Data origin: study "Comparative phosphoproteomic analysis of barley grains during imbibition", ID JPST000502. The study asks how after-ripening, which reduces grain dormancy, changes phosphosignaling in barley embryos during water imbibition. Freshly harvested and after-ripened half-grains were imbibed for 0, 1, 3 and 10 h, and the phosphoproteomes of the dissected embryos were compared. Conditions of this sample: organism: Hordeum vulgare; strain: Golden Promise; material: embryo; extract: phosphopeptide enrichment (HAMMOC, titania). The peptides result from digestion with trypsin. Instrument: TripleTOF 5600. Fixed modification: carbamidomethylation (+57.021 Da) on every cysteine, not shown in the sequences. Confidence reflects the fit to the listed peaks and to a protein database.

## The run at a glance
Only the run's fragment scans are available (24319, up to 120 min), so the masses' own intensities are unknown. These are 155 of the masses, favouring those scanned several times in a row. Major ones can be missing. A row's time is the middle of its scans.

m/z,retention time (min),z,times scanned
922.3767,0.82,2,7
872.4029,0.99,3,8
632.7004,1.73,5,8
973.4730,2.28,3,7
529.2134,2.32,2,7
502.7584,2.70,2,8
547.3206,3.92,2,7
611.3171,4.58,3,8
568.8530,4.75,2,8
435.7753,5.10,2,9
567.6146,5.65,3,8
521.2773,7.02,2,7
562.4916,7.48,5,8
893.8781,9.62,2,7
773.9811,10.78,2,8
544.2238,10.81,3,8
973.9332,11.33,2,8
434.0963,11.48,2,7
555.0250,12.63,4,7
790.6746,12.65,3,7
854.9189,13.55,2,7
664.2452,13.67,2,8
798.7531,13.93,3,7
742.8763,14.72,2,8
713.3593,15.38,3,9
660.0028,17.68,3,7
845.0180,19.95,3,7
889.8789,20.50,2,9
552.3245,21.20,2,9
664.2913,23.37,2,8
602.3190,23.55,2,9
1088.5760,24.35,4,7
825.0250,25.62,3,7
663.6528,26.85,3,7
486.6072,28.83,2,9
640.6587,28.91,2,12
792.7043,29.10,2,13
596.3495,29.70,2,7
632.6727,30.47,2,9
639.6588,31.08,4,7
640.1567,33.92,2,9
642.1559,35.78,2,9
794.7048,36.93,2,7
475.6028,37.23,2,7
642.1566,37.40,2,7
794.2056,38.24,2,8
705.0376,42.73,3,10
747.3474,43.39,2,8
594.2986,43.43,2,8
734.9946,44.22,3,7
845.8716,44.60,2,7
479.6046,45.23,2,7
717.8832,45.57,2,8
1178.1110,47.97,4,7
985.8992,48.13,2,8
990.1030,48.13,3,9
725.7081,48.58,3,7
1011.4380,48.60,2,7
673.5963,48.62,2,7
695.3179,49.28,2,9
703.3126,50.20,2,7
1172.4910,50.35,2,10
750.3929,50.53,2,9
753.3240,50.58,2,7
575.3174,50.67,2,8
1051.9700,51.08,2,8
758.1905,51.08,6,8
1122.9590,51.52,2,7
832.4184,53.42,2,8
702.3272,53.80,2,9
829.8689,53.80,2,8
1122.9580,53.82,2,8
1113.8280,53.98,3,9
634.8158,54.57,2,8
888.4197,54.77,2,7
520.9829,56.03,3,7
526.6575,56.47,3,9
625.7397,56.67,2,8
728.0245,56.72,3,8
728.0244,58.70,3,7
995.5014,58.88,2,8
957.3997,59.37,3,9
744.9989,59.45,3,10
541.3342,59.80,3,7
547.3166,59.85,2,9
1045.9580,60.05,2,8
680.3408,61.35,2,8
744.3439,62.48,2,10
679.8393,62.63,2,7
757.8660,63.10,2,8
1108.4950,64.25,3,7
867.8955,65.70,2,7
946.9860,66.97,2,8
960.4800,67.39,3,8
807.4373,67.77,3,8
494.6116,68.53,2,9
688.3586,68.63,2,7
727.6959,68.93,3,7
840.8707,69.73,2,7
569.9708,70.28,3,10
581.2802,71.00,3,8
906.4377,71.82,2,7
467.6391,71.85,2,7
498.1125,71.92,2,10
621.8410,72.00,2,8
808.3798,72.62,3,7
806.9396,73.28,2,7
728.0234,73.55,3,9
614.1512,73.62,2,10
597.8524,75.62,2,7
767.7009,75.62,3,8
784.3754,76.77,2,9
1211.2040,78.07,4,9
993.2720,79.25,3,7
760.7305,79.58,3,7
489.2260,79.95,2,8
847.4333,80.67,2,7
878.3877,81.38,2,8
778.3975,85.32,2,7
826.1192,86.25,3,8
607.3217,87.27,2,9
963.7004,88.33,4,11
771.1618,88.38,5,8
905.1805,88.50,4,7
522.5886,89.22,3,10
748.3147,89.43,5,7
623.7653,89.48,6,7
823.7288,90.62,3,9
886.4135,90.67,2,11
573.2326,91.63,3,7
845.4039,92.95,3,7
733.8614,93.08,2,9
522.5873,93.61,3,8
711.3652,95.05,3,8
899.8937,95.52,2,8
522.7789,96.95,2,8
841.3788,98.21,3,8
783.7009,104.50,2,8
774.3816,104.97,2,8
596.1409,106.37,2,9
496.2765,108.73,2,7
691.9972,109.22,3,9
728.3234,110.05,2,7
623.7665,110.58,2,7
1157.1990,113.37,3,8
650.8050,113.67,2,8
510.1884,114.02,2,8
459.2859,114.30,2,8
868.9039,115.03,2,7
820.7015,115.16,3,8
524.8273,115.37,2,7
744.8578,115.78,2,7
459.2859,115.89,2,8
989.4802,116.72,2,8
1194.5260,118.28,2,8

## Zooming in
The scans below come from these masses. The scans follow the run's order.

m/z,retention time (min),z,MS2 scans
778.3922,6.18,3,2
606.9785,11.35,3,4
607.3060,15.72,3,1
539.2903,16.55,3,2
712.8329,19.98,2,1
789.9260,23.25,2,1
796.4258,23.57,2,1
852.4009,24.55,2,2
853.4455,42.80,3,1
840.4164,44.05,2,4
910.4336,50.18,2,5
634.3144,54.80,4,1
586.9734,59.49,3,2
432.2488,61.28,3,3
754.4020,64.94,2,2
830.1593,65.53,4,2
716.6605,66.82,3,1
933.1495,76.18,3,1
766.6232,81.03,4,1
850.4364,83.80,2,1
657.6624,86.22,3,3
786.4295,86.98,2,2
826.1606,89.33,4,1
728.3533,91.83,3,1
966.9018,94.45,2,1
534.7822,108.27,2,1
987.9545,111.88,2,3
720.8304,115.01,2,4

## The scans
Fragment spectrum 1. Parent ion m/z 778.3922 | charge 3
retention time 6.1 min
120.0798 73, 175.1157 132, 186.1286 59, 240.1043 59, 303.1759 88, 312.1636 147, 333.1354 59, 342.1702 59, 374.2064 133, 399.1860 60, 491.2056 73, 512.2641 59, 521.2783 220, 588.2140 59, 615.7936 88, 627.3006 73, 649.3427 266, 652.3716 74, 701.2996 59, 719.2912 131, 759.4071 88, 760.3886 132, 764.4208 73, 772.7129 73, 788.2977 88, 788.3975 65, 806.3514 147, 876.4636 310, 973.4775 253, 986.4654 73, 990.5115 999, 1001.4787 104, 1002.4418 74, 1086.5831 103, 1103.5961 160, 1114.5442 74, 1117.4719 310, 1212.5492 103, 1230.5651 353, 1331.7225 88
First choice: ASM[Oxidation]GQDLSPVDLINVQQFAQR - confident
Labelled peaks: 120.0798 (imm F) | 175.1157 (y1) | 303.1759 (y2) | 374.2064 (y3) | 399.1860 (internal SPVD) | 521.2783 (y4) | 588.2140 (b6-H2O) | 649.3427 (y5) | 701.2996 (b7-H2O) | 719.2912 (b7) | 760.3886 (y6-NH3) | 764.4208 (y13²⁺) | 772.7129 (precursor-NH3³⁺) | 876.4636 (y7) | 973.4775 (y8-NH3) | 990.5115 (y8) | 1002.4418 (b10) | 1086.5831 (y9-NH3) | 1103.5961 (y9) | 1117.4719 (b11) | 1212.5492 (b12-H2O) | 1230.5651 (b12) | 1331.7225 (y11)

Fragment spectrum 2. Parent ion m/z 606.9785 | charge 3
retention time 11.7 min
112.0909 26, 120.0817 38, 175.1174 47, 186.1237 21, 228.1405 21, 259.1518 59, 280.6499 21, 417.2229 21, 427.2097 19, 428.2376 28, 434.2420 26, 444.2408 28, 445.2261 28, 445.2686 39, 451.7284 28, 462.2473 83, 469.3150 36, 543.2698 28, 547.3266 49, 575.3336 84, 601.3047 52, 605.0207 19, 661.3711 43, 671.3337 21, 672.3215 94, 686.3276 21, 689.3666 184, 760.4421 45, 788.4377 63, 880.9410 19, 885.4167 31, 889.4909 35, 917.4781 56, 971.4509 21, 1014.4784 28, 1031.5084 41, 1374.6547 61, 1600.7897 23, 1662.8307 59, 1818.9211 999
First choice: RFASINVENVEDNRR - confident
Labelled peaks: 120.0817 (imm F) | 175.1174 (y1) | 280.6499 (y4²⁺) | 428.2376 (y3-NH3) | 444.2408 (b4-H2O) | 445.2261 (b4-NH3) | 445.2686 (y3) | 451.7284 (y7²⁺) | 462.2473 (b4) | 543.2698 (y4-NH3) | 575.3336 (b5) | 601.3047 (precursor-NH3³⁺) | 671.3337 (y5-H2O) | 689.3666 (b6) | 760.4421 (a7) | 788.4377 (b7) | 885.4167 (y7-NH3) | 889.4909 (a8) | 917.4781 (b8) | 1014.4784 (y8-NH3) | 1031.5084 (b9) | 1374.6547 (b12) | 1662.8307 (y14) | 1818.9211 (precursor)

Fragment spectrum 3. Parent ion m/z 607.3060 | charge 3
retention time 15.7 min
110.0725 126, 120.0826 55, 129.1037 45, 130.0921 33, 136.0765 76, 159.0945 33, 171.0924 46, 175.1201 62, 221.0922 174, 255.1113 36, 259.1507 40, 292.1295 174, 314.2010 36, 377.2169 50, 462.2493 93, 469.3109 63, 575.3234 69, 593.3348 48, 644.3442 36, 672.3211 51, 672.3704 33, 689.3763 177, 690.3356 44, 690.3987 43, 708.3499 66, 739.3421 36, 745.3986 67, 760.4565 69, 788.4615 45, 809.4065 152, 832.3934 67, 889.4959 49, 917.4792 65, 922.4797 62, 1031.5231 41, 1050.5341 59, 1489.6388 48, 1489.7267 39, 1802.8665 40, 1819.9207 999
Relative to scan 2, the neutral mass is about 0.98 Da heavier. Shared peaks include scan 2's b4, b5, b6, b8, b9 and y1.
First choice: RFASINVENVEDN[Deamidated]RR - probable; alternatively RFASINVENVEDNR[Deamidated]R - unlikely
The site of the modification is ambiguous.
Labelled peaks (first sequence): 120.0826 (imm F) | 175.1201 (y1) | 462.2493 (b4) | 575.3234 (b5) | 689.3763 (b6) | 832.3934 (y14²⁺) | 917.4792 (b8) | 1031.5231 (b9)

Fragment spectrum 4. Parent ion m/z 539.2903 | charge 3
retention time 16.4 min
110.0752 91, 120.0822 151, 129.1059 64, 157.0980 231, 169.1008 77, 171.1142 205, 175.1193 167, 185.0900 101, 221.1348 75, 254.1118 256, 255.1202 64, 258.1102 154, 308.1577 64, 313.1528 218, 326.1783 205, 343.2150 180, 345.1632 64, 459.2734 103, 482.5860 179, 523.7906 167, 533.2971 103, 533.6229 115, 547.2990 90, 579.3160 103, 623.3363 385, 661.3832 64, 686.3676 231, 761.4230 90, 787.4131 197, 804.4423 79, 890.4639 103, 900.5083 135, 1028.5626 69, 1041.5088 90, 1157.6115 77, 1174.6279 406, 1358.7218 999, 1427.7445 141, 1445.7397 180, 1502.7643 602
First choice: LGSP[Oxidation]AQELTFGRPAR - probable
Labelled peaks: 120.0822 (imm F) | 157.0980 (internal P[Oxidation]A-CO) | 171.1142 (b2) | 175.1193 (y1) | 185.0900 (internal P[Oxidation]A) | 258.1102 (internal QE) | 313.1528 (internal P[Oxidation]AQ) | 326.1783 (y3-NH3) | 343.2150 (y3) | 459.2734 (y8²⁺) | 482.5860 (y13³⁺) | 523.7906 (y9²⁺) | 533.6229 (precursor-NH3³⁺) | 579.3160 (y10-NH3²⁺) | 623.3363 (y11²⁺) | 686.3676 (y6-NH3) | 787.4131 (y7-NH3) | 804.4423 (y7) | 900.5083 (y8-NH3) | 1028.5626 (y9-H2O) | 1157.6115 (y10-NH3) | 1174.6279 (y10) | 1358.7218 (y12) | 1427.7445 (y13-H2O) | 1445.7397 (y13) | 1502.7643 (y14)

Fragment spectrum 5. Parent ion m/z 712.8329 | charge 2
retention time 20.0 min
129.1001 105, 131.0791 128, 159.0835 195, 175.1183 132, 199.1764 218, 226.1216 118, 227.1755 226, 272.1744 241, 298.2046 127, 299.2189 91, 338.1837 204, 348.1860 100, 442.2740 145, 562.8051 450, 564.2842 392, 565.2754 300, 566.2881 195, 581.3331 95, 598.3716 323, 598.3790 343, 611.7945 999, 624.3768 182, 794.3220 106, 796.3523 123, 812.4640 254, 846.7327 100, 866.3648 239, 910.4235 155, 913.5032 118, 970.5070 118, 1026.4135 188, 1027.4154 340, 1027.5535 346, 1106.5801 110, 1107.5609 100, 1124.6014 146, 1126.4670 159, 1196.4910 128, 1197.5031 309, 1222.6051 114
First choice: AMPGGTTSGIIS[Phospho]PR - probable
Labelled peaks: 175.1183 (y1) | 272.1744 (y2) | 562.8051 (y12-H3PO4²⁺) | 611.7945 (y12²⁺) | 624.3768 (y6-H3PO4) | 812.4640 (y8-H3PO4) | 910.4235 (y8) | 913.5032 (y9-H3PO4) | 1027.5535 (y11-H3PO4) | 1124.6014 (y12-H3PO4) | 1222.6051 (y12)

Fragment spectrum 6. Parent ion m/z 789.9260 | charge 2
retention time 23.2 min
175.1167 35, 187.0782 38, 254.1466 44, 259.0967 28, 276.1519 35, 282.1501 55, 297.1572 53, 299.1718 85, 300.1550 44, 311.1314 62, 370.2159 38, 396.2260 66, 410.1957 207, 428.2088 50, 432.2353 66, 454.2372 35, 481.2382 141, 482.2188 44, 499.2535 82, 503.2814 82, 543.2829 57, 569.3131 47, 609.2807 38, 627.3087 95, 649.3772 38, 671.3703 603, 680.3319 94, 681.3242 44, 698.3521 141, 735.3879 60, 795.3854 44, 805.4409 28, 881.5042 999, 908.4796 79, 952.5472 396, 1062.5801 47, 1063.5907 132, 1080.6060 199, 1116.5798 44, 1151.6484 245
First choice: EGLQAQAPIPAAGVEK - confident
Labelled peaks: 276.1519 (y2) | 282.1501 (b3-H2O) | 297.1572 (internal QAP) | 299.1718 (internal GLQ) | 300.1550 (b3) | 396.2260 (internal PAAGV) | 410.1957 (b4-H2O) | 428.2088 (b4) | 481.2382 (b5-H2O) | 482.2188 (b5-NH3) | 499.2535 (b5) | 503.2814 (y5) | 627.3087 (b6) | 671.3703 (y7) | 680.3319 (b7-H2O) | 681.3242 (b7-NH3) | 698.3521 (b7) | 795.3854 (b8) | 881.5042 (y9) | 908.4796 (b9) | 952.5472 (y10) | 1062.5801 (y11-H2O) | 1063.5907 (y11-NH3) | 1080.6060 (y11) | 1151.6484 (y12)

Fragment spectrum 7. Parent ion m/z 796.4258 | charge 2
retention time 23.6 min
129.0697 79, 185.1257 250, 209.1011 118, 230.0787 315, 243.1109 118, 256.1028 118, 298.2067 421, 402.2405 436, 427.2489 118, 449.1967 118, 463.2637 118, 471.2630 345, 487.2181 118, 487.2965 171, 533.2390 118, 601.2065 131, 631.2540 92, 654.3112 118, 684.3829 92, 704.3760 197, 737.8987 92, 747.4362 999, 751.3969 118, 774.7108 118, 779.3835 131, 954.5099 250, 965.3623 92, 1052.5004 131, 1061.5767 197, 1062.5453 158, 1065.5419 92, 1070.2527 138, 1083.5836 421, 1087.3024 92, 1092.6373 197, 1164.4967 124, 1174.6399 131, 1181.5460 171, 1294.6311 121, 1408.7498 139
First choice: AILIEGGQLKS[Phospho]PSAK - likely; alternatively AILIEGGQLKSPS[Phospho]AK - unlikely
The site of the modification is ambiguous.
Labelled peaks (first sequence): 185.1257 (b2) | 298.2067 (b3) | 402.2405 (y4) | 471.2630 (y5-H3PO4) | 704.3760 (y13²⁺) | 747.4362 (precursor-H3PO4²⁺) | 954.5099 (y10-H3PO4) | 1052.5004 (y10) | 1083.5836 (y11-H3PO4) | 1092.6373 (b11-H3PO4) | 1164.4967 (y11-NH3) | 1181.5460 (y11) | 1294.6311 (y12)

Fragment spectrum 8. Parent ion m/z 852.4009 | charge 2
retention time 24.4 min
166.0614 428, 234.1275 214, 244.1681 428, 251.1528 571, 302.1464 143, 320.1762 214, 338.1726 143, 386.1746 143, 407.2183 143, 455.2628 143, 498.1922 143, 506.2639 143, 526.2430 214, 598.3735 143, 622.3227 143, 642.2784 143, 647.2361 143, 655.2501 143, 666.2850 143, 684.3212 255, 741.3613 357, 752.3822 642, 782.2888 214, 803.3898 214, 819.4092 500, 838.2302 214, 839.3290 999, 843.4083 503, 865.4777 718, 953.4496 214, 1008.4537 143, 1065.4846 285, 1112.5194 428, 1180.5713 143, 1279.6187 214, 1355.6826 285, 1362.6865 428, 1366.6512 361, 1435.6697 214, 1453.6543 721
First choice: IHSSVDLLGGGDQT[Phospho]PK - confident
Labelled peaks: 244.1681 (y2) | 251.1528 (b2) | 320.1762 (b3-H2O) | 455.2628 (y4-H3PO4) | 506.2639 (b5-H2O) | 684.3212 (y7-H3PO4) | 741.3613 (y8-H3PO4) | 752.3822 (b7) | 839.3290 (y8) | 843.4083 (precursor-H2O²⁺) | 865.4777 (b8) | 1065.4846 (y10) | 1279.6187 (b13) | 1355.6826 (y14-H3PO4) | 1362.6865 (b14-H3PO4) | 1366.6512 (y13) | 1435.6697 (y14-H2O) | 1453.6543 (y14)

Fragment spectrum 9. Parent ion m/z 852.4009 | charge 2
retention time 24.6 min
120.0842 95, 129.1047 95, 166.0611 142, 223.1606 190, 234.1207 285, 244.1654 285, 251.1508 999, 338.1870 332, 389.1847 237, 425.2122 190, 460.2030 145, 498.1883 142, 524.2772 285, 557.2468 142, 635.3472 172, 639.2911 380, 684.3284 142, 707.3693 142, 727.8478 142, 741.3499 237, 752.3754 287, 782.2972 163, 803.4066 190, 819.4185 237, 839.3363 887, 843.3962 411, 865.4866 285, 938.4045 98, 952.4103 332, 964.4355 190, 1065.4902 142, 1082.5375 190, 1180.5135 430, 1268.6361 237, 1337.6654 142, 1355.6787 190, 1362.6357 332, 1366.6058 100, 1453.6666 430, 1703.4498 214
The same precursor as scan 8 and at about the same time. The peaks in common include that scan's b2, b8, y2, y8, y10 and y14.
First choice: IHSSVDLLGGGDQT[Phospho]PK - confident
Labelled peaks: 244.1654 (y2) | 251.1508 (b2) | 338.1870 (b3) | 425.2122 (b4) | 524.2772 (b5) | 684.3284 (y7-H3PO4) | 741.3499 (y8-H3PO4) | 782.2972 (y7) | 803.4066 (precursor-H3PO4²⁺) | 839.3363 (y8) | 843.3962 (precursor-H2O²⁺) | 865.4866 (b8) | 952.4103 (y9) | 1065.4902 (y10) | 1082.5375 (y11-H3PO4) | 1180.5135 (y11) | 1268.6361 (y13-H3PO4) | 1355.6787 (y14-H3PO4) | 1366.6058 (y13) | 1453.6666 (y14)

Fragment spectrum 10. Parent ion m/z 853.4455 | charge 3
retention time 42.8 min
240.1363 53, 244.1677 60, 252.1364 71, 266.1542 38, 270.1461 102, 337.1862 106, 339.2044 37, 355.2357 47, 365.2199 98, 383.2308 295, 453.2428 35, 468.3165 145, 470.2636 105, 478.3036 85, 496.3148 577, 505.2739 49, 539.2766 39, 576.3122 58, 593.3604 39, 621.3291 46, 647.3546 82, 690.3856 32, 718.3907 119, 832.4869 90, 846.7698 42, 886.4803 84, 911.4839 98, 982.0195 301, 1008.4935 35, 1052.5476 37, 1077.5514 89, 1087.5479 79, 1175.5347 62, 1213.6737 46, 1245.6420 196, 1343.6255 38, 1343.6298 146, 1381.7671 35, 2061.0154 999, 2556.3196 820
First choice: PATLLPPAAPAAAAPAPS[Phospho]PESKPEPK picked at isotope +2 - probable
Labelled peaks: 240.1363 (internal PAA) | 244.1677 (y2) | 252.1364 (b3-H2O) | 270.1461 (b3) | 337.1862 (internal PPAA) | 355.2357 (a4) | 365.2199 (b4-H2O) | 383.2308 (b4) | 453.2428 (y4-NH3) | 468.3165 (a5) | 470.2636 (y4) | 478.3036 (b5-H2O) | 496.3148 (b5) | 505.2739 (internal PPAAPA) | 539.2766 (y10-H3PO4²⁺) | 593.3604 (b6) | 832.4869 (b9) | 846.7698 (precursor-H2O³⁺) | 911.4839 (y8) | 982.0195 (y21-H3PO4²⁺) | 1077.5514 (y10-H3PO4) | 1087.5479 (y22²⁺) | 1175.5347 (y10) | 1213.6737 (b14) | 1245.6420 (y12-H3PO4) | 1343.6255 (y12) | 1381.7671 (b16) | 2061.0154 (y21) | 2556.3196 (precursor)

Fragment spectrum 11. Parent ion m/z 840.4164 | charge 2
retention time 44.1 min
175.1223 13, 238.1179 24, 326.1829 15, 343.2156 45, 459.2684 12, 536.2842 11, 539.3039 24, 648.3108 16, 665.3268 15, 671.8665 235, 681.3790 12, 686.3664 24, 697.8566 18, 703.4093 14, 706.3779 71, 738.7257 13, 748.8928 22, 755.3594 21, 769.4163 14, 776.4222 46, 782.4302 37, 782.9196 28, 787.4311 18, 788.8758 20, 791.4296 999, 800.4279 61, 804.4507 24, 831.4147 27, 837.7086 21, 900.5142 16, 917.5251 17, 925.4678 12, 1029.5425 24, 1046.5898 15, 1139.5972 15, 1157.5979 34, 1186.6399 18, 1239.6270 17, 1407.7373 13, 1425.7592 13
Compared with scan 4, this peptide measures about 63.97 Da heavier. Shared peaks include that scan's y1, y3, y7 and y8²⁺.
First choice: LGS[Phospho]PAQELTFGRPAR - confident
Labelled peaks: 175.1223 (y1) | 326.1829 (y3-NH3) | 343.2156 (y3) | 459.2684 (y8²⁺) | 536.2842 (b6-H3PO4) | 539.3039 (y5-NH3) | 665.3268 (b7-H3PO4) | 671.8665 (y12²⁺) | 686.3664 (y6-NH3) | 703.4093 (y6) | 706.3779 (y13-H3PO4²⁺) | 755.3594 (y13²⁺) | 787.4311 (y7-NH3) | 791.4296 (precursor-H3PO4²⁺) | 804.4507 (y7) | 831.4147 (precursor-H2O²⁺) | 900.5142 (y8-NH3) | 917.5251 (y8) | 1029.5425 (y9-NH3) | 1046.5898 (y9) | 1157.5979 (y10-NH3) | 1239.6270 (b12-H3PO4) | 1407.7373 (b14-H3PO4)

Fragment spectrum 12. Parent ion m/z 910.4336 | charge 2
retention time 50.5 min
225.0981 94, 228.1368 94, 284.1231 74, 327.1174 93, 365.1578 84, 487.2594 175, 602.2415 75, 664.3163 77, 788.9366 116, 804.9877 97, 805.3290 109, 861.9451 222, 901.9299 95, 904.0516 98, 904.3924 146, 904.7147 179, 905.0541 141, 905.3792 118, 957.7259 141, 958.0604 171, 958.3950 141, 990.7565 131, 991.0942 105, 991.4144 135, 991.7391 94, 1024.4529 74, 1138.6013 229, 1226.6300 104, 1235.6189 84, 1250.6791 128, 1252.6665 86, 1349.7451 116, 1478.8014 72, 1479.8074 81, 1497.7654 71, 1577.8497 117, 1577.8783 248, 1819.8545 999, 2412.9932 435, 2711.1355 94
First choice: SHSAILT[Phospho]DDIISPSAGR - unlikely; alternatively SHS[Phospho]AILTDDIISPSAGR - unlikely; alternatively SHSAILTDDIIS[Phospho]PSAGR - unlikely
The site of the modification is ambiguous.
Labelled peaks (first sequence): 225.0981 (b2) | 365.1578 (b4-H2O) | 487.2594 (y5) | 901.9299 (precursor-NH3²⁺) | 905.3792 (b8) | 1226.6300 (y12-H3PO4) | 1235.6189 (b12-H3PO4) | 1497.7654 (y15-H3PO4) | 1819.8545 (precursor)

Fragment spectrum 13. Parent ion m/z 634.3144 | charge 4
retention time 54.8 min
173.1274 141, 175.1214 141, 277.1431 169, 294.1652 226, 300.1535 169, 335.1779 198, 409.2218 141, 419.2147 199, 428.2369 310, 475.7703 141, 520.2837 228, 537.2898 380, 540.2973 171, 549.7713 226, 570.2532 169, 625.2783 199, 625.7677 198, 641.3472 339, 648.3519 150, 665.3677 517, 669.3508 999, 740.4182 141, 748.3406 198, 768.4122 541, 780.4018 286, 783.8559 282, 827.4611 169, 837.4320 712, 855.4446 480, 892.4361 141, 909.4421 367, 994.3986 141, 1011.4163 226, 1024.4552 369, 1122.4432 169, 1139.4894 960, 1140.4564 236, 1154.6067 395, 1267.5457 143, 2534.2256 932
First choice: HRVFEVSLADLQN[Deamidated]DEDQAYRK - confident
Labelled peaks: 277.1431 (b2-NH3) | 294.1652 (b2) | 300.1535 (internal LAD) | 335.1779 (b5²⁺) | 419.2147 (b7-H2O²⁺) | 475.7703 (b8-H2O²⁺) | 520.2837 (b9²⁺) | 540.2973 (b4) | 570.2532 (y9²⁺) | 625.2783 (y10-H2O²⁺) | 625.7677 (y10-NH3²⁺) | 641.3472 (a5) | 648.3519 (y5-NH3) | 665.3677 (y5) | 669.3508 (b5) | 740.4182 (a6) | 748.3406 (y12²⁺) | 768.4122 (b6) | 780.4018 (y6) | 783.8559 (y13²⁺) | 837.4320 (b7-H2O) | 855.4446 (b7) | 909.4421 (y7) | 1024.4552 (y8) | 1139.4894 (y9) | 1154.6067 (b10) | 1267.5457 (y10) | 2534.2256 (precursor)

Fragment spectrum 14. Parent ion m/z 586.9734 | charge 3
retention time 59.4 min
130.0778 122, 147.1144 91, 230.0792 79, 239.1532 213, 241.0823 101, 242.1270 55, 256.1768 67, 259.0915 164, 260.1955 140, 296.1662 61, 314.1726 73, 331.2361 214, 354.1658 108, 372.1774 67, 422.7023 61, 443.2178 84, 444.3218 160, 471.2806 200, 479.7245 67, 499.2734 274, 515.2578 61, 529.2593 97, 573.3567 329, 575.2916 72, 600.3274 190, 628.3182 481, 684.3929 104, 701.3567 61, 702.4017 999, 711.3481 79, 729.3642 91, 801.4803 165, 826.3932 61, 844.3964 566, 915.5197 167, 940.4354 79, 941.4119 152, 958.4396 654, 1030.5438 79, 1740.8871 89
First choice: VRGWETDNVEEIALK - confident
Labelled peaks: 147.1144 (y1) | 230.0792 (internal DN) | 239.1532 (b2-NH3) | 241.0823 (internal EE-H2O) | 256.1768 (b2) | 259.0915 (internal EE) | 260.1955 (y2) | 296.1662 (b3-NH3) | 314.1726 (internal EIA) | 331.2361 (y3) | 354.1658 (internal EEI-H2O) | 372.1774 (internal EEI) | 422.7023 (b7²⁺) | 443.2178 (internal EEIA) | 444.3218 (y4) | 471.2806 (a4) | 479.7245 (b8²⁺) | 499.2734 (b4) | 529.2593 (b9²⁺) | 573.3567 (y5) | 600.3274 (a5) | 628.3182 (b5) | 684.3929 (y6-H2O) | 702.4017 (y6) | 711.3481 (b6-H2O) | 729.3642 (b6) | 801.4803 (y7) | 826.3932 (b7-H2O) | 844.3964 (b7) | 915.5197 (y8) | 940.4354 (b8-H2O) | 941.4119 (b8-NH3) | 958.4396 (b8) | 1030.5438 (y9)

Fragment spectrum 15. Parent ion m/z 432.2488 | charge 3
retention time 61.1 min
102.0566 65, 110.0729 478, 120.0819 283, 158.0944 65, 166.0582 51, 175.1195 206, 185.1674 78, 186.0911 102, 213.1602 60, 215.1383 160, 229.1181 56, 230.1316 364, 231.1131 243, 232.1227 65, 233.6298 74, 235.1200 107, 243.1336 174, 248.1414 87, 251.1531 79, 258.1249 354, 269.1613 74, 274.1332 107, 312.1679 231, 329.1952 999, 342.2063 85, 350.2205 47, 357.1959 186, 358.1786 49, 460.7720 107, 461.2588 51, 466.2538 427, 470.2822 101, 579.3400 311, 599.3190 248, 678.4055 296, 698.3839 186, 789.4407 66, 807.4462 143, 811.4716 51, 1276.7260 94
First choice: QFVLEVIHPGR - likely; alternatively QFVLEVLHPGR - unlikely
The I/L forms fit the peaks equally well.
Labelled peaks (first sequence): 102.0566 (imm E) | 110.0729 (imm H) | 120.0819 (imm F) | 158.0944 (y1-NH3) | 175.1195 (y1) | 185.1674 (internal VL-CO) | 213.1602 (internal VL) | 215.1383 (internal LE-CO) | 229.1181 (internal EV) | 233.6298 (y4²⁺) | 235.1200 (internal HP) | 243.1336 (internal LE) | 248.1414 (a2) | 251.1531 (internal IH) | 258.1249 (b2-H2O) | 312.1679 (y3-NH3) | 329.1952 (y3) | 342.2063 (internal VLE) | 350.2205 (internal VIH) | 357.1959 (b3-H2O) | 358.1786 (b3-NH3) | 460.7720 (y8²⁺) | 466.2538 (y4) | 470.2822 (b4-H2O) | 579.3400 (y5) | 599.3190 (b5-H2O) | 678.4055 (y6) | 698.3839 (b6-H2O) | 789.4407 (y7-H2O) | 807.4462 (y7) | 811.4716 (b7-H2O)

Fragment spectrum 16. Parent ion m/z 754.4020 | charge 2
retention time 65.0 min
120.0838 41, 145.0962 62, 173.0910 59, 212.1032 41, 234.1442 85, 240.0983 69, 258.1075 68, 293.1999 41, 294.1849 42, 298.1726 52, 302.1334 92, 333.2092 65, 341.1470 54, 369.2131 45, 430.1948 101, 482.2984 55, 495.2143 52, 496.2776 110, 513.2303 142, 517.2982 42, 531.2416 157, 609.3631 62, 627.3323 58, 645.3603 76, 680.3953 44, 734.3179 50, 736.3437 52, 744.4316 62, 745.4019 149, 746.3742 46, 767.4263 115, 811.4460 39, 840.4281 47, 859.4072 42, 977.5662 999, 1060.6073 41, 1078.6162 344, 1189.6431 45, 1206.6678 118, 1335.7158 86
First choice: TAEQTPLSALYVSK - confident
Labelled peaks: 145.0962 (a2) | 173.0910 (b2) | 234.1442 (y2) | 240.0983 (internal EQ-H2O) | 258.1075 (internal EQ) | 302.1334 (b3) | 333.2092 (y3) | 369.2131 (internal PLSA) | 430.1948 (b4) | 482.2984 (internal PLSAL) | 496.2776 (y4) | 513.2303 (b5-H2O) | 531.2416 (b5) | 609.3631 (y5) | 645.3603 (internal PLSALY) | 680.3953 (y6) | 745.4019 (precursor-H2O²⁺) | 767.4263 (y7) | 977.5662 (y9) | 1060.6073 (y10-H2O) | 1078.6162 (y10) | 1189.6431 (y11-NH3) | 1206.6678 (y11) | 1335.7158 (y12)

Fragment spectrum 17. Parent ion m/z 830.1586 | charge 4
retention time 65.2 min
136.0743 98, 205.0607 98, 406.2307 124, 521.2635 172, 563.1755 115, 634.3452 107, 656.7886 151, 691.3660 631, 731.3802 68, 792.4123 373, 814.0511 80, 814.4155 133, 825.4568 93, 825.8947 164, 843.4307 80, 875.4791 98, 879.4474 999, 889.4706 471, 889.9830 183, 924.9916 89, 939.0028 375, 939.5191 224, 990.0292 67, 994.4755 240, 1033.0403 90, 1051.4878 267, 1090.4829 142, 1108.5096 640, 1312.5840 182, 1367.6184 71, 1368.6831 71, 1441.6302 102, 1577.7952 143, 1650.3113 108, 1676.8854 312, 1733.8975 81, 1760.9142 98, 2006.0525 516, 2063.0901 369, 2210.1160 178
First choice: AAGVGAARAVSREAYFVTVEGM[Oxidation]GGDSTGLDTSAK - probable
Labelled peaks: 136.0743 (imm Y) | 406.2307 (y4) | 521.2635 (y5) | 634.3452 (y6) | 656.7886 (y14²⁺) | 691.3660 (y7) | 792.4123 (y8) | 825.8947 (precursor-NH3⁴⁺) | 879.4474 (y9) | 889.4706 (b18²⁺) | 939.0028 (b19²⁺) | 994.4755 (y10) | 1051.4878 (y11) | 1090.4829 (y12-H2O) | 1108.5096 (y12) | 1312.5840 (y14) | 1441.6302 (y15) | 1577.7952 (b16) | 1676.8854 (b17) | 1760.9142 (b18-NH3) | 2006.0525 (b20) | 2063.0901 (b21) | 2210.1160 (b22)

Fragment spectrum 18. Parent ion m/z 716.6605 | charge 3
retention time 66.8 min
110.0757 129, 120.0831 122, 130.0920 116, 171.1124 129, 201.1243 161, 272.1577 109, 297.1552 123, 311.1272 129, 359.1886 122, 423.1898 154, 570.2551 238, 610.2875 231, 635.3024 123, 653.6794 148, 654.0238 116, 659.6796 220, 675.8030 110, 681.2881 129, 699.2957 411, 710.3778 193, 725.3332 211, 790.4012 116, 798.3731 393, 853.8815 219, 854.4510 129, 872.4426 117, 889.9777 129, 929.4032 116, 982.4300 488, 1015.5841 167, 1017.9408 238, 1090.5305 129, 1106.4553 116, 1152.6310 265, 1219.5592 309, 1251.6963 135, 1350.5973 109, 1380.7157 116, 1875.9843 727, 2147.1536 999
First choice: LAEQAERYEEMVEFM[Oxidation]EK - confident
Labelled peaks: 120.0831 (imm F) | 423.1898 (y3) | 570.2551 (y4) | 610.2875 (b10²⁺) | 635.3024 (y5-CH4SO) | 675.8030 (b11²⁺) | 681.2881 (y5-H2O) | 699.2957 (y5) | 725.3332 (b12²⁺) | 798.3731 (y6) | 853.8815 (y13²⁺) | 929.4032 (y7) | 982.4300 (y15²⁺) | 1017.9408 (y16²⁺) | 1090.5305 (b9) | 1219.5592 (b10) | 1350.5973 (b11)

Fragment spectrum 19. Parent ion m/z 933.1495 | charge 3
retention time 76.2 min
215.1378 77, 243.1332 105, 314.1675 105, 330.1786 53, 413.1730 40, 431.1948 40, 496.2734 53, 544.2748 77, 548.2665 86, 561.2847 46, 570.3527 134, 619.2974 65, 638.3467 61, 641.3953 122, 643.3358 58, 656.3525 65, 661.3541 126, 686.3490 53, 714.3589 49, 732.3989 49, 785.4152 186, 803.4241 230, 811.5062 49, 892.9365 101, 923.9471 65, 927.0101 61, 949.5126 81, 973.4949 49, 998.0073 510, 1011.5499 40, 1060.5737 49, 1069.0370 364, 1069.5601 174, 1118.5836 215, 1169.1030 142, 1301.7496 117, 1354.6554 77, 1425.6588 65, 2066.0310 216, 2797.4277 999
First choice: IEAFTVAAPISQTS[Phospho]PQQHAVAPVGVAK - possible; alternatively IEAFTVAAPIS[Phospho]QTSPQQHAVAPVGVAK - unlikely; alternatively IEAFTVAAPISQT[Phospho]SPQQHAVAPVGVAK - unlikely
The site of the modification is ambiguous.
Labelled peaks (first sequence): 215.1378 (a2) | 243.1332 (b2) | 314.1675 (b3) | 544.2748 (b5-H2O) | 570.3527 (y6) | 641.3953 (y7) | 643.3358 (b6-H2O) | 661.3541 (b6) | 732.3989 (b7) | 785.4152 (b8-H2O) | 803.4241 (b8) | 811.5062 (y9) | 892.9365 (y17²⁺) | 998.0073 (y19²⁺) | 1069.0370 (y21²⁺) | 1118.5836 (y22²⁺) | 1169.1030 (y23²⁺) | 1301.7496 (y13) | 2066.0310 (y20) | 2797.4277 (precursor)

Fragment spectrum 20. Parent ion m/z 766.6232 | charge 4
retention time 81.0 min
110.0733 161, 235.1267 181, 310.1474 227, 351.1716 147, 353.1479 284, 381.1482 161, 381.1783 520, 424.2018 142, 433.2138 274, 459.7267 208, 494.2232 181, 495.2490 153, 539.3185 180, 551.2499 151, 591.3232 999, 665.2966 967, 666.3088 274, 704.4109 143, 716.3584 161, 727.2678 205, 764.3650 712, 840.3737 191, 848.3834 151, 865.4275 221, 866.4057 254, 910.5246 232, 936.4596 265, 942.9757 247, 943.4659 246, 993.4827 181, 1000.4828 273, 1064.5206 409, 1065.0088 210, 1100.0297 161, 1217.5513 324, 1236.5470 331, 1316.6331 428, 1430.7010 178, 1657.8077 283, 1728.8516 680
First choice: HAGDLGNVTAGADGVANINVTDCHIPLAGPH - confident
Labelled peaks: 110.0733 (imm H) | 310.1474 (y3) | 381.1482 (b4) | 424.2018 (b9-H2O²⁺) | 433.2138 (b9²⁺) | 459.7267 (b10-H2O²⁺) | 551.2499 (b6) | 591.3232 (y6) | 665.2966 (b7) | 704.4109 (y7) | 764.3650 (b8) | 848.3834 (b9-NH3) | 865.4275 (b9) | 936.4596 (b10) | 942.9757 (y18²⁺) | 993.4827 (b11) | 1000.4828 (y19²⁺) | 1064.5206 (b12) | 1100.0297 (y22²⁺) | 1217.5513 (y11) | 1236.5470 (b14) | 1316.6331 (y12) | 1430.7010 (y13) | 1657.8077 (y15) | 1728.8516 (y16)

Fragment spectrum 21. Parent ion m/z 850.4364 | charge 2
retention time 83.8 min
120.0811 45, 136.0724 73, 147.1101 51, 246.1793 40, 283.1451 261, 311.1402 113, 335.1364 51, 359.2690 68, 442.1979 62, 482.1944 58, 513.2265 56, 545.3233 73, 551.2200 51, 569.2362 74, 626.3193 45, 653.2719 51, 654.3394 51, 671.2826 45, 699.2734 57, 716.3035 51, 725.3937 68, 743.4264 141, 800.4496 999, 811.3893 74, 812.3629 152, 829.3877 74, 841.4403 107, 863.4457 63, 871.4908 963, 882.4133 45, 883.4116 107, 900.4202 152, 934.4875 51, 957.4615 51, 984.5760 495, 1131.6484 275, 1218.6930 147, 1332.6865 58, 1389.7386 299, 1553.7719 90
First choice: FYGNSFIAGPTGEIVK - confident
Labelled peaks: 120.0811 (imm F) | 147.1101 (y1) | 246.1793 (y2) | 283.1451 (a2) | 311.1402 (b2) | 335.1364 (internal YGN) | 359.2690 (y3) | 482.1944 (b4) | 545.3233 (y5) | 551.2200 (b5-H2O) | 569.2362 (b5) | 699.2734 (b6-NH3) | 716.3035 (b6) | 743.4264 (y7) | 800.4496 (y8) | 811.3893 (b7-H2O) | 812.3629 (b7-NH3) | 829.3877 (b7) | 841.4403 (precursor-H2O²⁺) | 871.4908 (y9) | 882.4133 (b8-H2O) | 883.4116 (b8-NH3) | 900.4202 (b8) | 957.4615 (b9) | 984.5760 (y10) | 1131.6484 (y11) | 1218.6930 (y12) | 1389.7386 (y14) | 1553.7719 (b15)

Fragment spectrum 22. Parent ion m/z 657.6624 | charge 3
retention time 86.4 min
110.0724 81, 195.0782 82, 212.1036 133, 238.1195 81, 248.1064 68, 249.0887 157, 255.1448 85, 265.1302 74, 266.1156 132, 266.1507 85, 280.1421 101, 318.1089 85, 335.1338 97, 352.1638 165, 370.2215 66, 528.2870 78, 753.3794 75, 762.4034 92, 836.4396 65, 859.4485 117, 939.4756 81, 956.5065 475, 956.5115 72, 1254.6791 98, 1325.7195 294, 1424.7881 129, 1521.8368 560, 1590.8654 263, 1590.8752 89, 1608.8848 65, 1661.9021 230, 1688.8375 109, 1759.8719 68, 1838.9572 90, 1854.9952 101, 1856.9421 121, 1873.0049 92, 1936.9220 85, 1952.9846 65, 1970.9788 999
First choice: NPAS[Phospho]PVAAARPPPHQQPR - confident
Labelled peaks: 110.0724 (imm H) | 195.0782 (b2-NH3) | 212.1036 (b2) | 255.1448 (a3) | 265.1302 (b3-H2O) | 266.1156 (b3-NH3) | 352.1638 (b4-H3PO4) | 370.2215 (internal AAAR) | 528.2870 (y4) | 762.4034 (y6) | 859.4485 (y7) | 939.4756 (y8-NH3) | 956.5065 (y8) | 1254.6791 (y11) | 1325.7195 (y12) | 1424.7881 (y13) | 1521.8368 (y14) | 1590.8654 (y15-H3PO4) | 1661.9021 (y16-H3PO4) | 1688.8375 (y15) | 1759.8719 (y16) | 1856.9421 (y17) | 1970.9788 (precursor)

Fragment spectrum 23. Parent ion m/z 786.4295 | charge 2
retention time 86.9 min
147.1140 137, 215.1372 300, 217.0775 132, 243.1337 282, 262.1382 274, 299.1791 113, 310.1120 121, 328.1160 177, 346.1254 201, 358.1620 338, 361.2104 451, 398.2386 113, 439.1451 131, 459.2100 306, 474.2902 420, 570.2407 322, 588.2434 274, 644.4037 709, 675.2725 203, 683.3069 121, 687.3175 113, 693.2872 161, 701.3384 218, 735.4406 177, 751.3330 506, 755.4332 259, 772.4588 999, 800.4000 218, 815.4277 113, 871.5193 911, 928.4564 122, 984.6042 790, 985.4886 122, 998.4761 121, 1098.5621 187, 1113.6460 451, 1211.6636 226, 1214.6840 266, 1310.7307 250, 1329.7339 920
First choice: LEDTELVQGIIVDK - confident
Labelled peaks: 147.1140 (y1) | 215.1372 (a2) | 243.1337 (b2) | 262.1382 (y2) | 328.1160 (internal EDT-H2O) | 346.1254 (internal EDT) | 358.1620 (b3) | 361.2104 (y3) | 398.2386 (internal LVQG) | 459.2100 (b4) | 474.2902 (y4) | 570.2407 (b5-H2O) | 588.2434 (b5) | 644.4037 (y6) | 701.3384 (b6) | 755.4332 (y7-NH3) | 772.4588 (y7) | 800.4000 (b7) | 871.5193 (y8) | 928.4564 (b8) | 984.6042 (y9) | 985.4886 (b9) | 1098.5621 (b10) | 1113.6460 (y10) | 1211.6636 (b11) | 1214.6840 (y11) | 1310.7307 (b12) | 1329.7339 (y12)

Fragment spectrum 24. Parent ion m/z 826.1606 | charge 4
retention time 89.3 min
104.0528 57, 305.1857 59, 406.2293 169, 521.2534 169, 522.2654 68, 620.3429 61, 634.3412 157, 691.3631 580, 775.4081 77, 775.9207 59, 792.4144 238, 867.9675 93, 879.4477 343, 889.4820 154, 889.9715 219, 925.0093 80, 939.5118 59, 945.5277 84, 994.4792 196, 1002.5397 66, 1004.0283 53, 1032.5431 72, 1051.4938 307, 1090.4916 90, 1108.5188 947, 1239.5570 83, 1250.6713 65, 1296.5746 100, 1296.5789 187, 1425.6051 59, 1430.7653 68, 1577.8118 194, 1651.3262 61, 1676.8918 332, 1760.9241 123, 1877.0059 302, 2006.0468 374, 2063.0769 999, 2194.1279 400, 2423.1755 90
Against scan 17, this peptide measures about 15.99 Da lighter. Recurring here: scan 17's y5, y6, y7, y8, y9, y10, y11 and y12. Moved by the same mass: scan 17's b22 to 2194.1279, y14 to 1296.5746.
First choice: AAGVGAARAVSREAYFVTVEGMGGDSTGLDTSAK - confident
Labelled peaks: 104.0528 (imm M) | 305.1857 (y3) | 406.2293 (y4) | 521.2534 (y5) | 634.3412 (y6) | 691.3631 (y7) | 792.4144 (y8) | 879.4477 (y9) | 889.4820 (b18²⁺) | 994.4792 (y10) | 1051.4938 (y11) | 1090.4916 (y12-H2O) | 1108.5188 (y12) | 1239.5570 (y13) | 1250.6713 (b14-NH3) | 1296.5746 (y14) | 1425.6051 (y15) | 1430.7653 (b15) | 1577.8118 (b16) | 1676.8918 (b17) | 1760.9241 (b18-NH3) | 1877.0059 (b19) | 2006.0468 (b20) | 2063.0769 (b21) | 2194.1279 (b22) | 2423.1755 (b25)

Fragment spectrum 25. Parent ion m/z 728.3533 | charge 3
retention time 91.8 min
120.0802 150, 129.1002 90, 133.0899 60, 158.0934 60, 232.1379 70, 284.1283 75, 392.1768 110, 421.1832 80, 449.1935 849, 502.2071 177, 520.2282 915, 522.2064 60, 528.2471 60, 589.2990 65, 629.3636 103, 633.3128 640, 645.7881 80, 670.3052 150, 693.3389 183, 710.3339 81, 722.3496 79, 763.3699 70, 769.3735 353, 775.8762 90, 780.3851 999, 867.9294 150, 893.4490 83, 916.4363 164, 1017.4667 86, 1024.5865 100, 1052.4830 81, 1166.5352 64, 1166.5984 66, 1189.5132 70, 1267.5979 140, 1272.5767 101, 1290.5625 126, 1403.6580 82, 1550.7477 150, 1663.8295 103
First choice: KEEDPAVFTGDTLFIAGCGR - confident
Labelled peaks: 120.0802 (imm F) | 158.0934 (y1-NH3) | 232.1379 (y2) | 392.1768 (y3) | 449.1935 (y4) | 502.2071 (b4) | 520.2282 (y5) | 633.3128 (y6) | 645.7881 (b12²⁺) | 670.3052 (b6) | 693.3389 (b13-H2O²⁺) | 722.3496 (precursor-H2O³⁺) | 763.3699 (y7-NH3) | 769.3735 (b7) | 775.8762 (b14²⁺) | 780.3851 (y7) | 867.9294 (b16²⁺) | 893.4490 (y8) | 916.4363 (b8) | 1267.5979 (y12) | 1272.5767 (b12-H2O) | 1290.5625 (b12) | 1403.6580 (b13) | 1550.7477 (b14) | 1663.8295 (b15)

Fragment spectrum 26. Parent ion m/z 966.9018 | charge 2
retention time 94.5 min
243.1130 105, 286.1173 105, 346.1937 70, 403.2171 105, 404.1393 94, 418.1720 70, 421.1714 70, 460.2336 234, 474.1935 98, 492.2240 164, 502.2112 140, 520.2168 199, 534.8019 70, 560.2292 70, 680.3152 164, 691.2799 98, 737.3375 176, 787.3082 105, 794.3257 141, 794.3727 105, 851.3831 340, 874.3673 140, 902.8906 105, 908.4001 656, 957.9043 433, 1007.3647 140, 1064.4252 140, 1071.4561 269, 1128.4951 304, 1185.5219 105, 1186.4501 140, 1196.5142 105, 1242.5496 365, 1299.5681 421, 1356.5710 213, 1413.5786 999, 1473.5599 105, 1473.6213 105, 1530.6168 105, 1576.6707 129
First choice: AGGGGGYGGGGGGYGGGGGYGGGGGR - confident
Labelled peaks: 243.1130 (b4) | 460.2336 (y6) | 492.2240 (a7) | 502.2112 (b7-H2O) | 520.2168 (b7) | 680.3152 (y8) | 691.2799 (b10) | 737.3375 (y9) | 787.3082 (b12-H2O) | 794.3727 (y10) | 851.3831 (y11) | 874.3673 (y23²⁺) | 902.8906 (y24²⁺) | 908.4001 (y12) | 957.9043 (precursor-H2O²⁺) | 1064.4252 (b15-H2O) | 1071.4561 (y13) | 1128.4951 (y14) | 1185.5219 (y15) | 1242.5496 (y16) | 1299.5681 (y17) | 1356.5710 (y18) | 1413.5786 (y19) | 1473.5599 (b20) | 1530.6168 (b21) | 1576.6707 (y20)

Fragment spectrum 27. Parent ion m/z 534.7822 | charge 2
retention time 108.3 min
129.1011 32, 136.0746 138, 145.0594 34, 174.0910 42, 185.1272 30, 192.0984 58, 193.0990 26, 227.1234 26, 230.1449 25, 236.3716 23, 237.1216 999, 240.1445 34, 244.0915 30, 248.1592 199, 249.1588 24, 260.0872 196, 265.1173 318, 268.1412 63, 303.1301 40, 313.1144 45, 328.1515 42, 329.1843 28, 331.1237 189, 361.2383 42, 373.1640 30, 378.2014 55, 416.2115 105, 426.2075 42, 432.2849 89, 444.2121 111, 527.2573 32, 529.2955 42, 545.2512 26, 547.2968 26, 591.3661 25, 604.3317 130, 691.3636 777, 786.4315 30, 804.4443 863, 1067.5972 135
First choice: TYISGDAITK - confident
Labelled peaks: 129.1011 (y1-H2O) | 136.0746 (imm Y) | 145.0594 (internal SG) | 185.1272 (internal AI) | 237.1216 (a2) | 244.0915 (internal GDA) | 248.1592 (y2) | 260.0872 (internal SGD) | 265.1173 (b2) | 331.1237 (internal SGDA) | 361.2383 (y3) | 378.2014 (b3) | 432.2849 (y4) | 529.2955 (y5-H2O) | 604.3317 (y6) | 691.3636 (y7) | 786.4315 (y8-H2O) | 804.4443 (y8)

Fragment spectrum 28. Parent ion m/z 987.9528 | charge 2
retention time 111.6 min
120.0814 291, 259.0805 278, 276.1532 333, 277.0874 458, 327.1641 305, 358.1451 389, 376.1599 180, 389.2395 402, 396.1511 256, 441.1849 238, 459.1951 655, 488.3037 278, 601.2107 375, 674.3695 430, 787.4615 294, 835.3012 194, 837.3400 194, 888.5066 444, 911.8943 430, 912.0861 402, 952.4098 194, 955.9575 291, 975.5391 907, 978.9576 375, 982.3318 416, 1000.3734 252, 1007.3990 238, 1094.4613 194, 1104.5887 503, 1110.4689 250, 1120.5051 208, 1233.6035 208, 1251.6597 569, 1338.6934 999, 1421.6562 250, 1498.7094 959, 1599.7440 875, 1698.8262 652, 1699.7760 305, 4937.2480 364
First choice: EM[Oxidation]VTCSFESTLGEVIEK - confident
Labelled peaks: 120.0814 (imm F) | 276.1532 (y2) | 277.0874 (b2) | 358.1451 (b3-H2O) | 376.1599 (b3) | 389.2395 (y3) | 459.1951 (b4-H2O) | 488.3037 (y4) | 674.3695 (y6) | 787.4615 (y7) | 888.5066 (y8) | 955.9575 (precursor-CH4SO²⁺) | 975.5391 (y9) | 978.9576 (precursor-H2O²⁺) | 1000.3734 (b8) | 1104.5887 (y10) | 1251.6597 (y11) | 1338.6934 (y12) | 1498.7094 (y13) | 1599.7440 (y14) | 1698.8262 (y15) | 1699.7760 (b15)

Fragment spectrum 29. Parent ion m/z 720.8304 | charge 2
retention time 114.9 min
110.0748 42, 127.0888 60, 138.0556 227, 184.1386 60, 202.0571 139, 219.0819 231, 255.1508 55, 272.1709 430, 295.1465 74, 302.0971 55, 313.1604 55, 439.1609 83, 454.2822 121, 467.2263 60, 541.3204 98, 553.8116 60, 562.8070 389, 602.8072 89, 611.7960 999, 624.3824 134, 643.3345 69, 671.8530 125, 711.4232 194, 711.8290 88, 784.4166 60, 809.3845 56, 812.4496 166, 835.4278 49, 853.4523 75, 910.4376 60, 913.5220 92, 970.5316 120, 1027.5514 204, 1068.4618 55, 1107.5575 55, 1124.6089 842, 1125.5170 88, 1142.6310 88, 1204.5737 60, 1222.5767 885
Compared with scan 5, this peptide measures about 16.00 Da heavier. Shared peaks include scan 5's y2, y8 and y12²⁺.
First choice: AM[Oxidation]PGGTTSGIIS[Phospho]PR - confident
Labelled peaks: 219.0819 (b2) | 272.1709 (y2) | 454.2822 (y4-H3PO4) | 467.2263 (b6-CH4SO) | 562.8070 (y12-H3PO4²⁺) | 611.7960 (y12²⁺) | 624.3824 (y6-H3PO4) | 671.8530 (precursor-H3PO4²⁺) | 711.4232 (y7-H3PO4) | 711.8290 (precursor-H2O²⁺) | 809.3845 (y7) | 812.4496 (y8-H3PO4) | 910.4376 (y8) | 913.5220 (y9-H3PO4) | 970.5316 (y10-H3PO4) | 1027.5514 (y11-H3PO4) | 1124.6089 (y12-H3PO4) | 1125.5170 (y11) | 1204.5737 (y12-H2O) | 1222.5767 (y12)

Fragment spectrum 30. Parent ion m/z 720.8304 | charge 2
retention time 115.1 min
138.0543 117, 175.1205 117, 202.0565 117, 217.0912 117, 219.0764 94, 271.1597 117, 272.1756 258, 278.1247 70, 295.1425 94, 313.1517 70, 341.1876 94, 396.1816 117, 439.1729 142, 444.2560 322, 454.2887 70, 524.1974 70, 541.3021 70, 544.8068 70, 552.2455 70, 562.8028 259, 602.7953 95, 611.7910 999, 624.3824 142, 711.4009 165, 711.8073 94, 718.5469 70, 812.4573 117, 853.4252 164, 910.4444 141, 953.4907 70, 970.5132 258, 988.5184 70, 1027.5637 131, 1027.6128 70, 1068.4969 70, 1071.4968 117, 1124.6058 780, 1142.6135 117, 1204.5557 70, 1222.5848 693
Same precursor as scan 29 and at about the same time. Recurring here: scan 29's b2, y2, y8, y12 and y12²⁺.
First choice: AM[Oxidation]PGGTTSGIIS[Phospho]PR - confident
Labelled peaks: 175.1205 (y1) | 219.0764 (b2) | 272.1756 (y2) | 313.1517 (internal PGGT) | 341.1876 (y3-H3PO4) | 439.1729 (y3) | 552.2455 (y4) | 562.8028 (y12-H3PO4²⁺) | 602.7953 (y12-H2O²⁺) | 611.7910 (y12²⁺) | 624.3824 (y6-H3PO4) | 711.4009 (y7-H3PO4) | 812.4573 (y8-H3PO4) | 910.4444 (y8) | 970.5132 (y10-H3PO4) | 1027.5637 (y11-H3PO4) | 1068.4969 (y10) | 1071.4968 (b12-H3PO4) | 1124.6058 (y12-H3PO4) | 1204.5557 (y12-H2O) | 1222.5848 (y12)

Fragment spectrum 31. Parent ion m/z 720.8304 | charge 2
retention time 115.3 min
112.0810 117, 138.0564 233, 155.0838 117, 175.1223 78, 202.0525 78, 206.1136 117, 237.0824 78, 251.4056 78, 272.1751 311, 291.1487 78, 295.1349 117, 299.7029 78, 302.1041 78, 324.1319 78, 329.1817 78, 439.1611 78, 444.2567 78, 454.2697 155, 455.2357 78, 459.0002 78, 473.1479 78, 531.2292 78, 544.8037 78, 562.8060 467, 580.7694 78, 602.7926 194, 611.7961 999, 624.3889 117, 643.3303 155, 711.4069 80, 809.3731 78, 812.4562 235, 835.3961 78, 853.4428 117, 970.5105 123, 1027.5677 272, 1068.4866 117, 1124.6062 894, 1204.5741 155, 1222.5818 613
The same precursor as scan 29 and at about the same time. Shared peaks include scan 29's y2, y12 and y12²⁺.
First choice: AM[Oxidation]PGGTTSGIIS[Phospho]PR - probable
Labelled peaks: 155.0838 (b2-CH4SO) | 175.1223 (y1) | 272.1751 (y2) | 454.2697 (y4-H3PO4) | 531.2292 (b6) | 562.8060 (y12-H3PO4²⁺) | 602.7926 (y12-H2O²⁺) | 611.7961 (y12²⁺) | 624.3889 (y6-H3PO4) | 711.4069 (y7-H3PO4) | 812.4562 (y8-H3PO4) | 1027.5677 (y11-H3PO4) | 1124.6062 (y12-H3PO4) | 1204.5741 (y12-H2O) | 1222.5818 (y12)

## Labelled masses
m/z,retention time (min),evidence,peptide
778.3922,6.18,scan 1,ASM[Oxidation]GQDLSPVDLINVQQFAQR
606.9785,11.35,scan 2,RFASINVENVEDNRR
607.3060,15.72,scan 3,RFASINVENVEDN[Deamidated]RR (site uncertain)
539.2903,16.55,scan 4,LGSP[Oxidation]AQELTFGRPAR
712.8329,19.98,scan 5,AMPGGTTSGIIS[Phospho]PR
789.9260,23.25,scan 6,EGLQAQAPIPAAGVEK
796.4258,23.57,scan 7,AILIEGGQLKS[Phospho]PSAK (site uncertain)
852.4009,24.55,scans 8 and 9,IHSSVDLLGGGDQT[Phospho]PK
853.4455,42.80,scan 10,PATLLPPAAPAAAAPAPS[Phospho]PESKPEPK picked at isotope +2
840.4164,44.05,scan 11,LGS[Phospho]PAQELTFGRPAR
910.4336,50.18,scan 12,SHSAILT[Phospho]DDIISPSAGR (site uncertain)
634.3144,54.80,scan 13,HRVFEVSLADLQN[Deamidated]DEDQAYRK
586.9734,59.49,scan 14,VRGWETDNVEEIALK
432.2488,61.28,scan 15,QFVLEVIHPGR (I or L uncertain)
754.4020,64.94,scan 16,TAEQTPLSALYVSK
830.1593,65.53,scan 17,AAGVGAARAVSREAYFVTVEGM[Oxidation]GGDSTGLDTSAK
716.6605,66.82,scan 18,LAEQAERYEEMVEFM[Oxidation]EK
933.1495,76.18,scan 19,IEAFTVAAPISQTS[Phospho]PQQHAVAPVGVAK (site uncertain)
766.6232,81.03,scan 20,HAGDLGNVTAGADGVANINVTDCHIPLAGPH
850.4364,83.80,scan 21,FYGNSFIAGPTGEIVK
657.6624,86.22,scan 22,NPAS[Phospho]PVAAARPPPHQQPR
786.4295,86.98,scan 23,LEDTELVQGIIVDK
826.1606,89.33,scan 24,AAGVGAARAVSREAYFVTVEGMGGDSTGLDTSAK
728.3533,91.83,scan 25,KEEDPAVFTGDTLFIAGCGR
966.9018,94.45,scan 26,AGGGGGYGGGGGGYGGGGGYGGGGGR
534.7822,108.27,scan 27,TYISGDAITK
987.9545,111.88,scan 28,EM[Oxidation]VTCSFESTLGEVIEK
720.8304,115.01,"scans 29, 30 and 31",AM[Oxidation]PGGTTSGIIS[Phospho]PR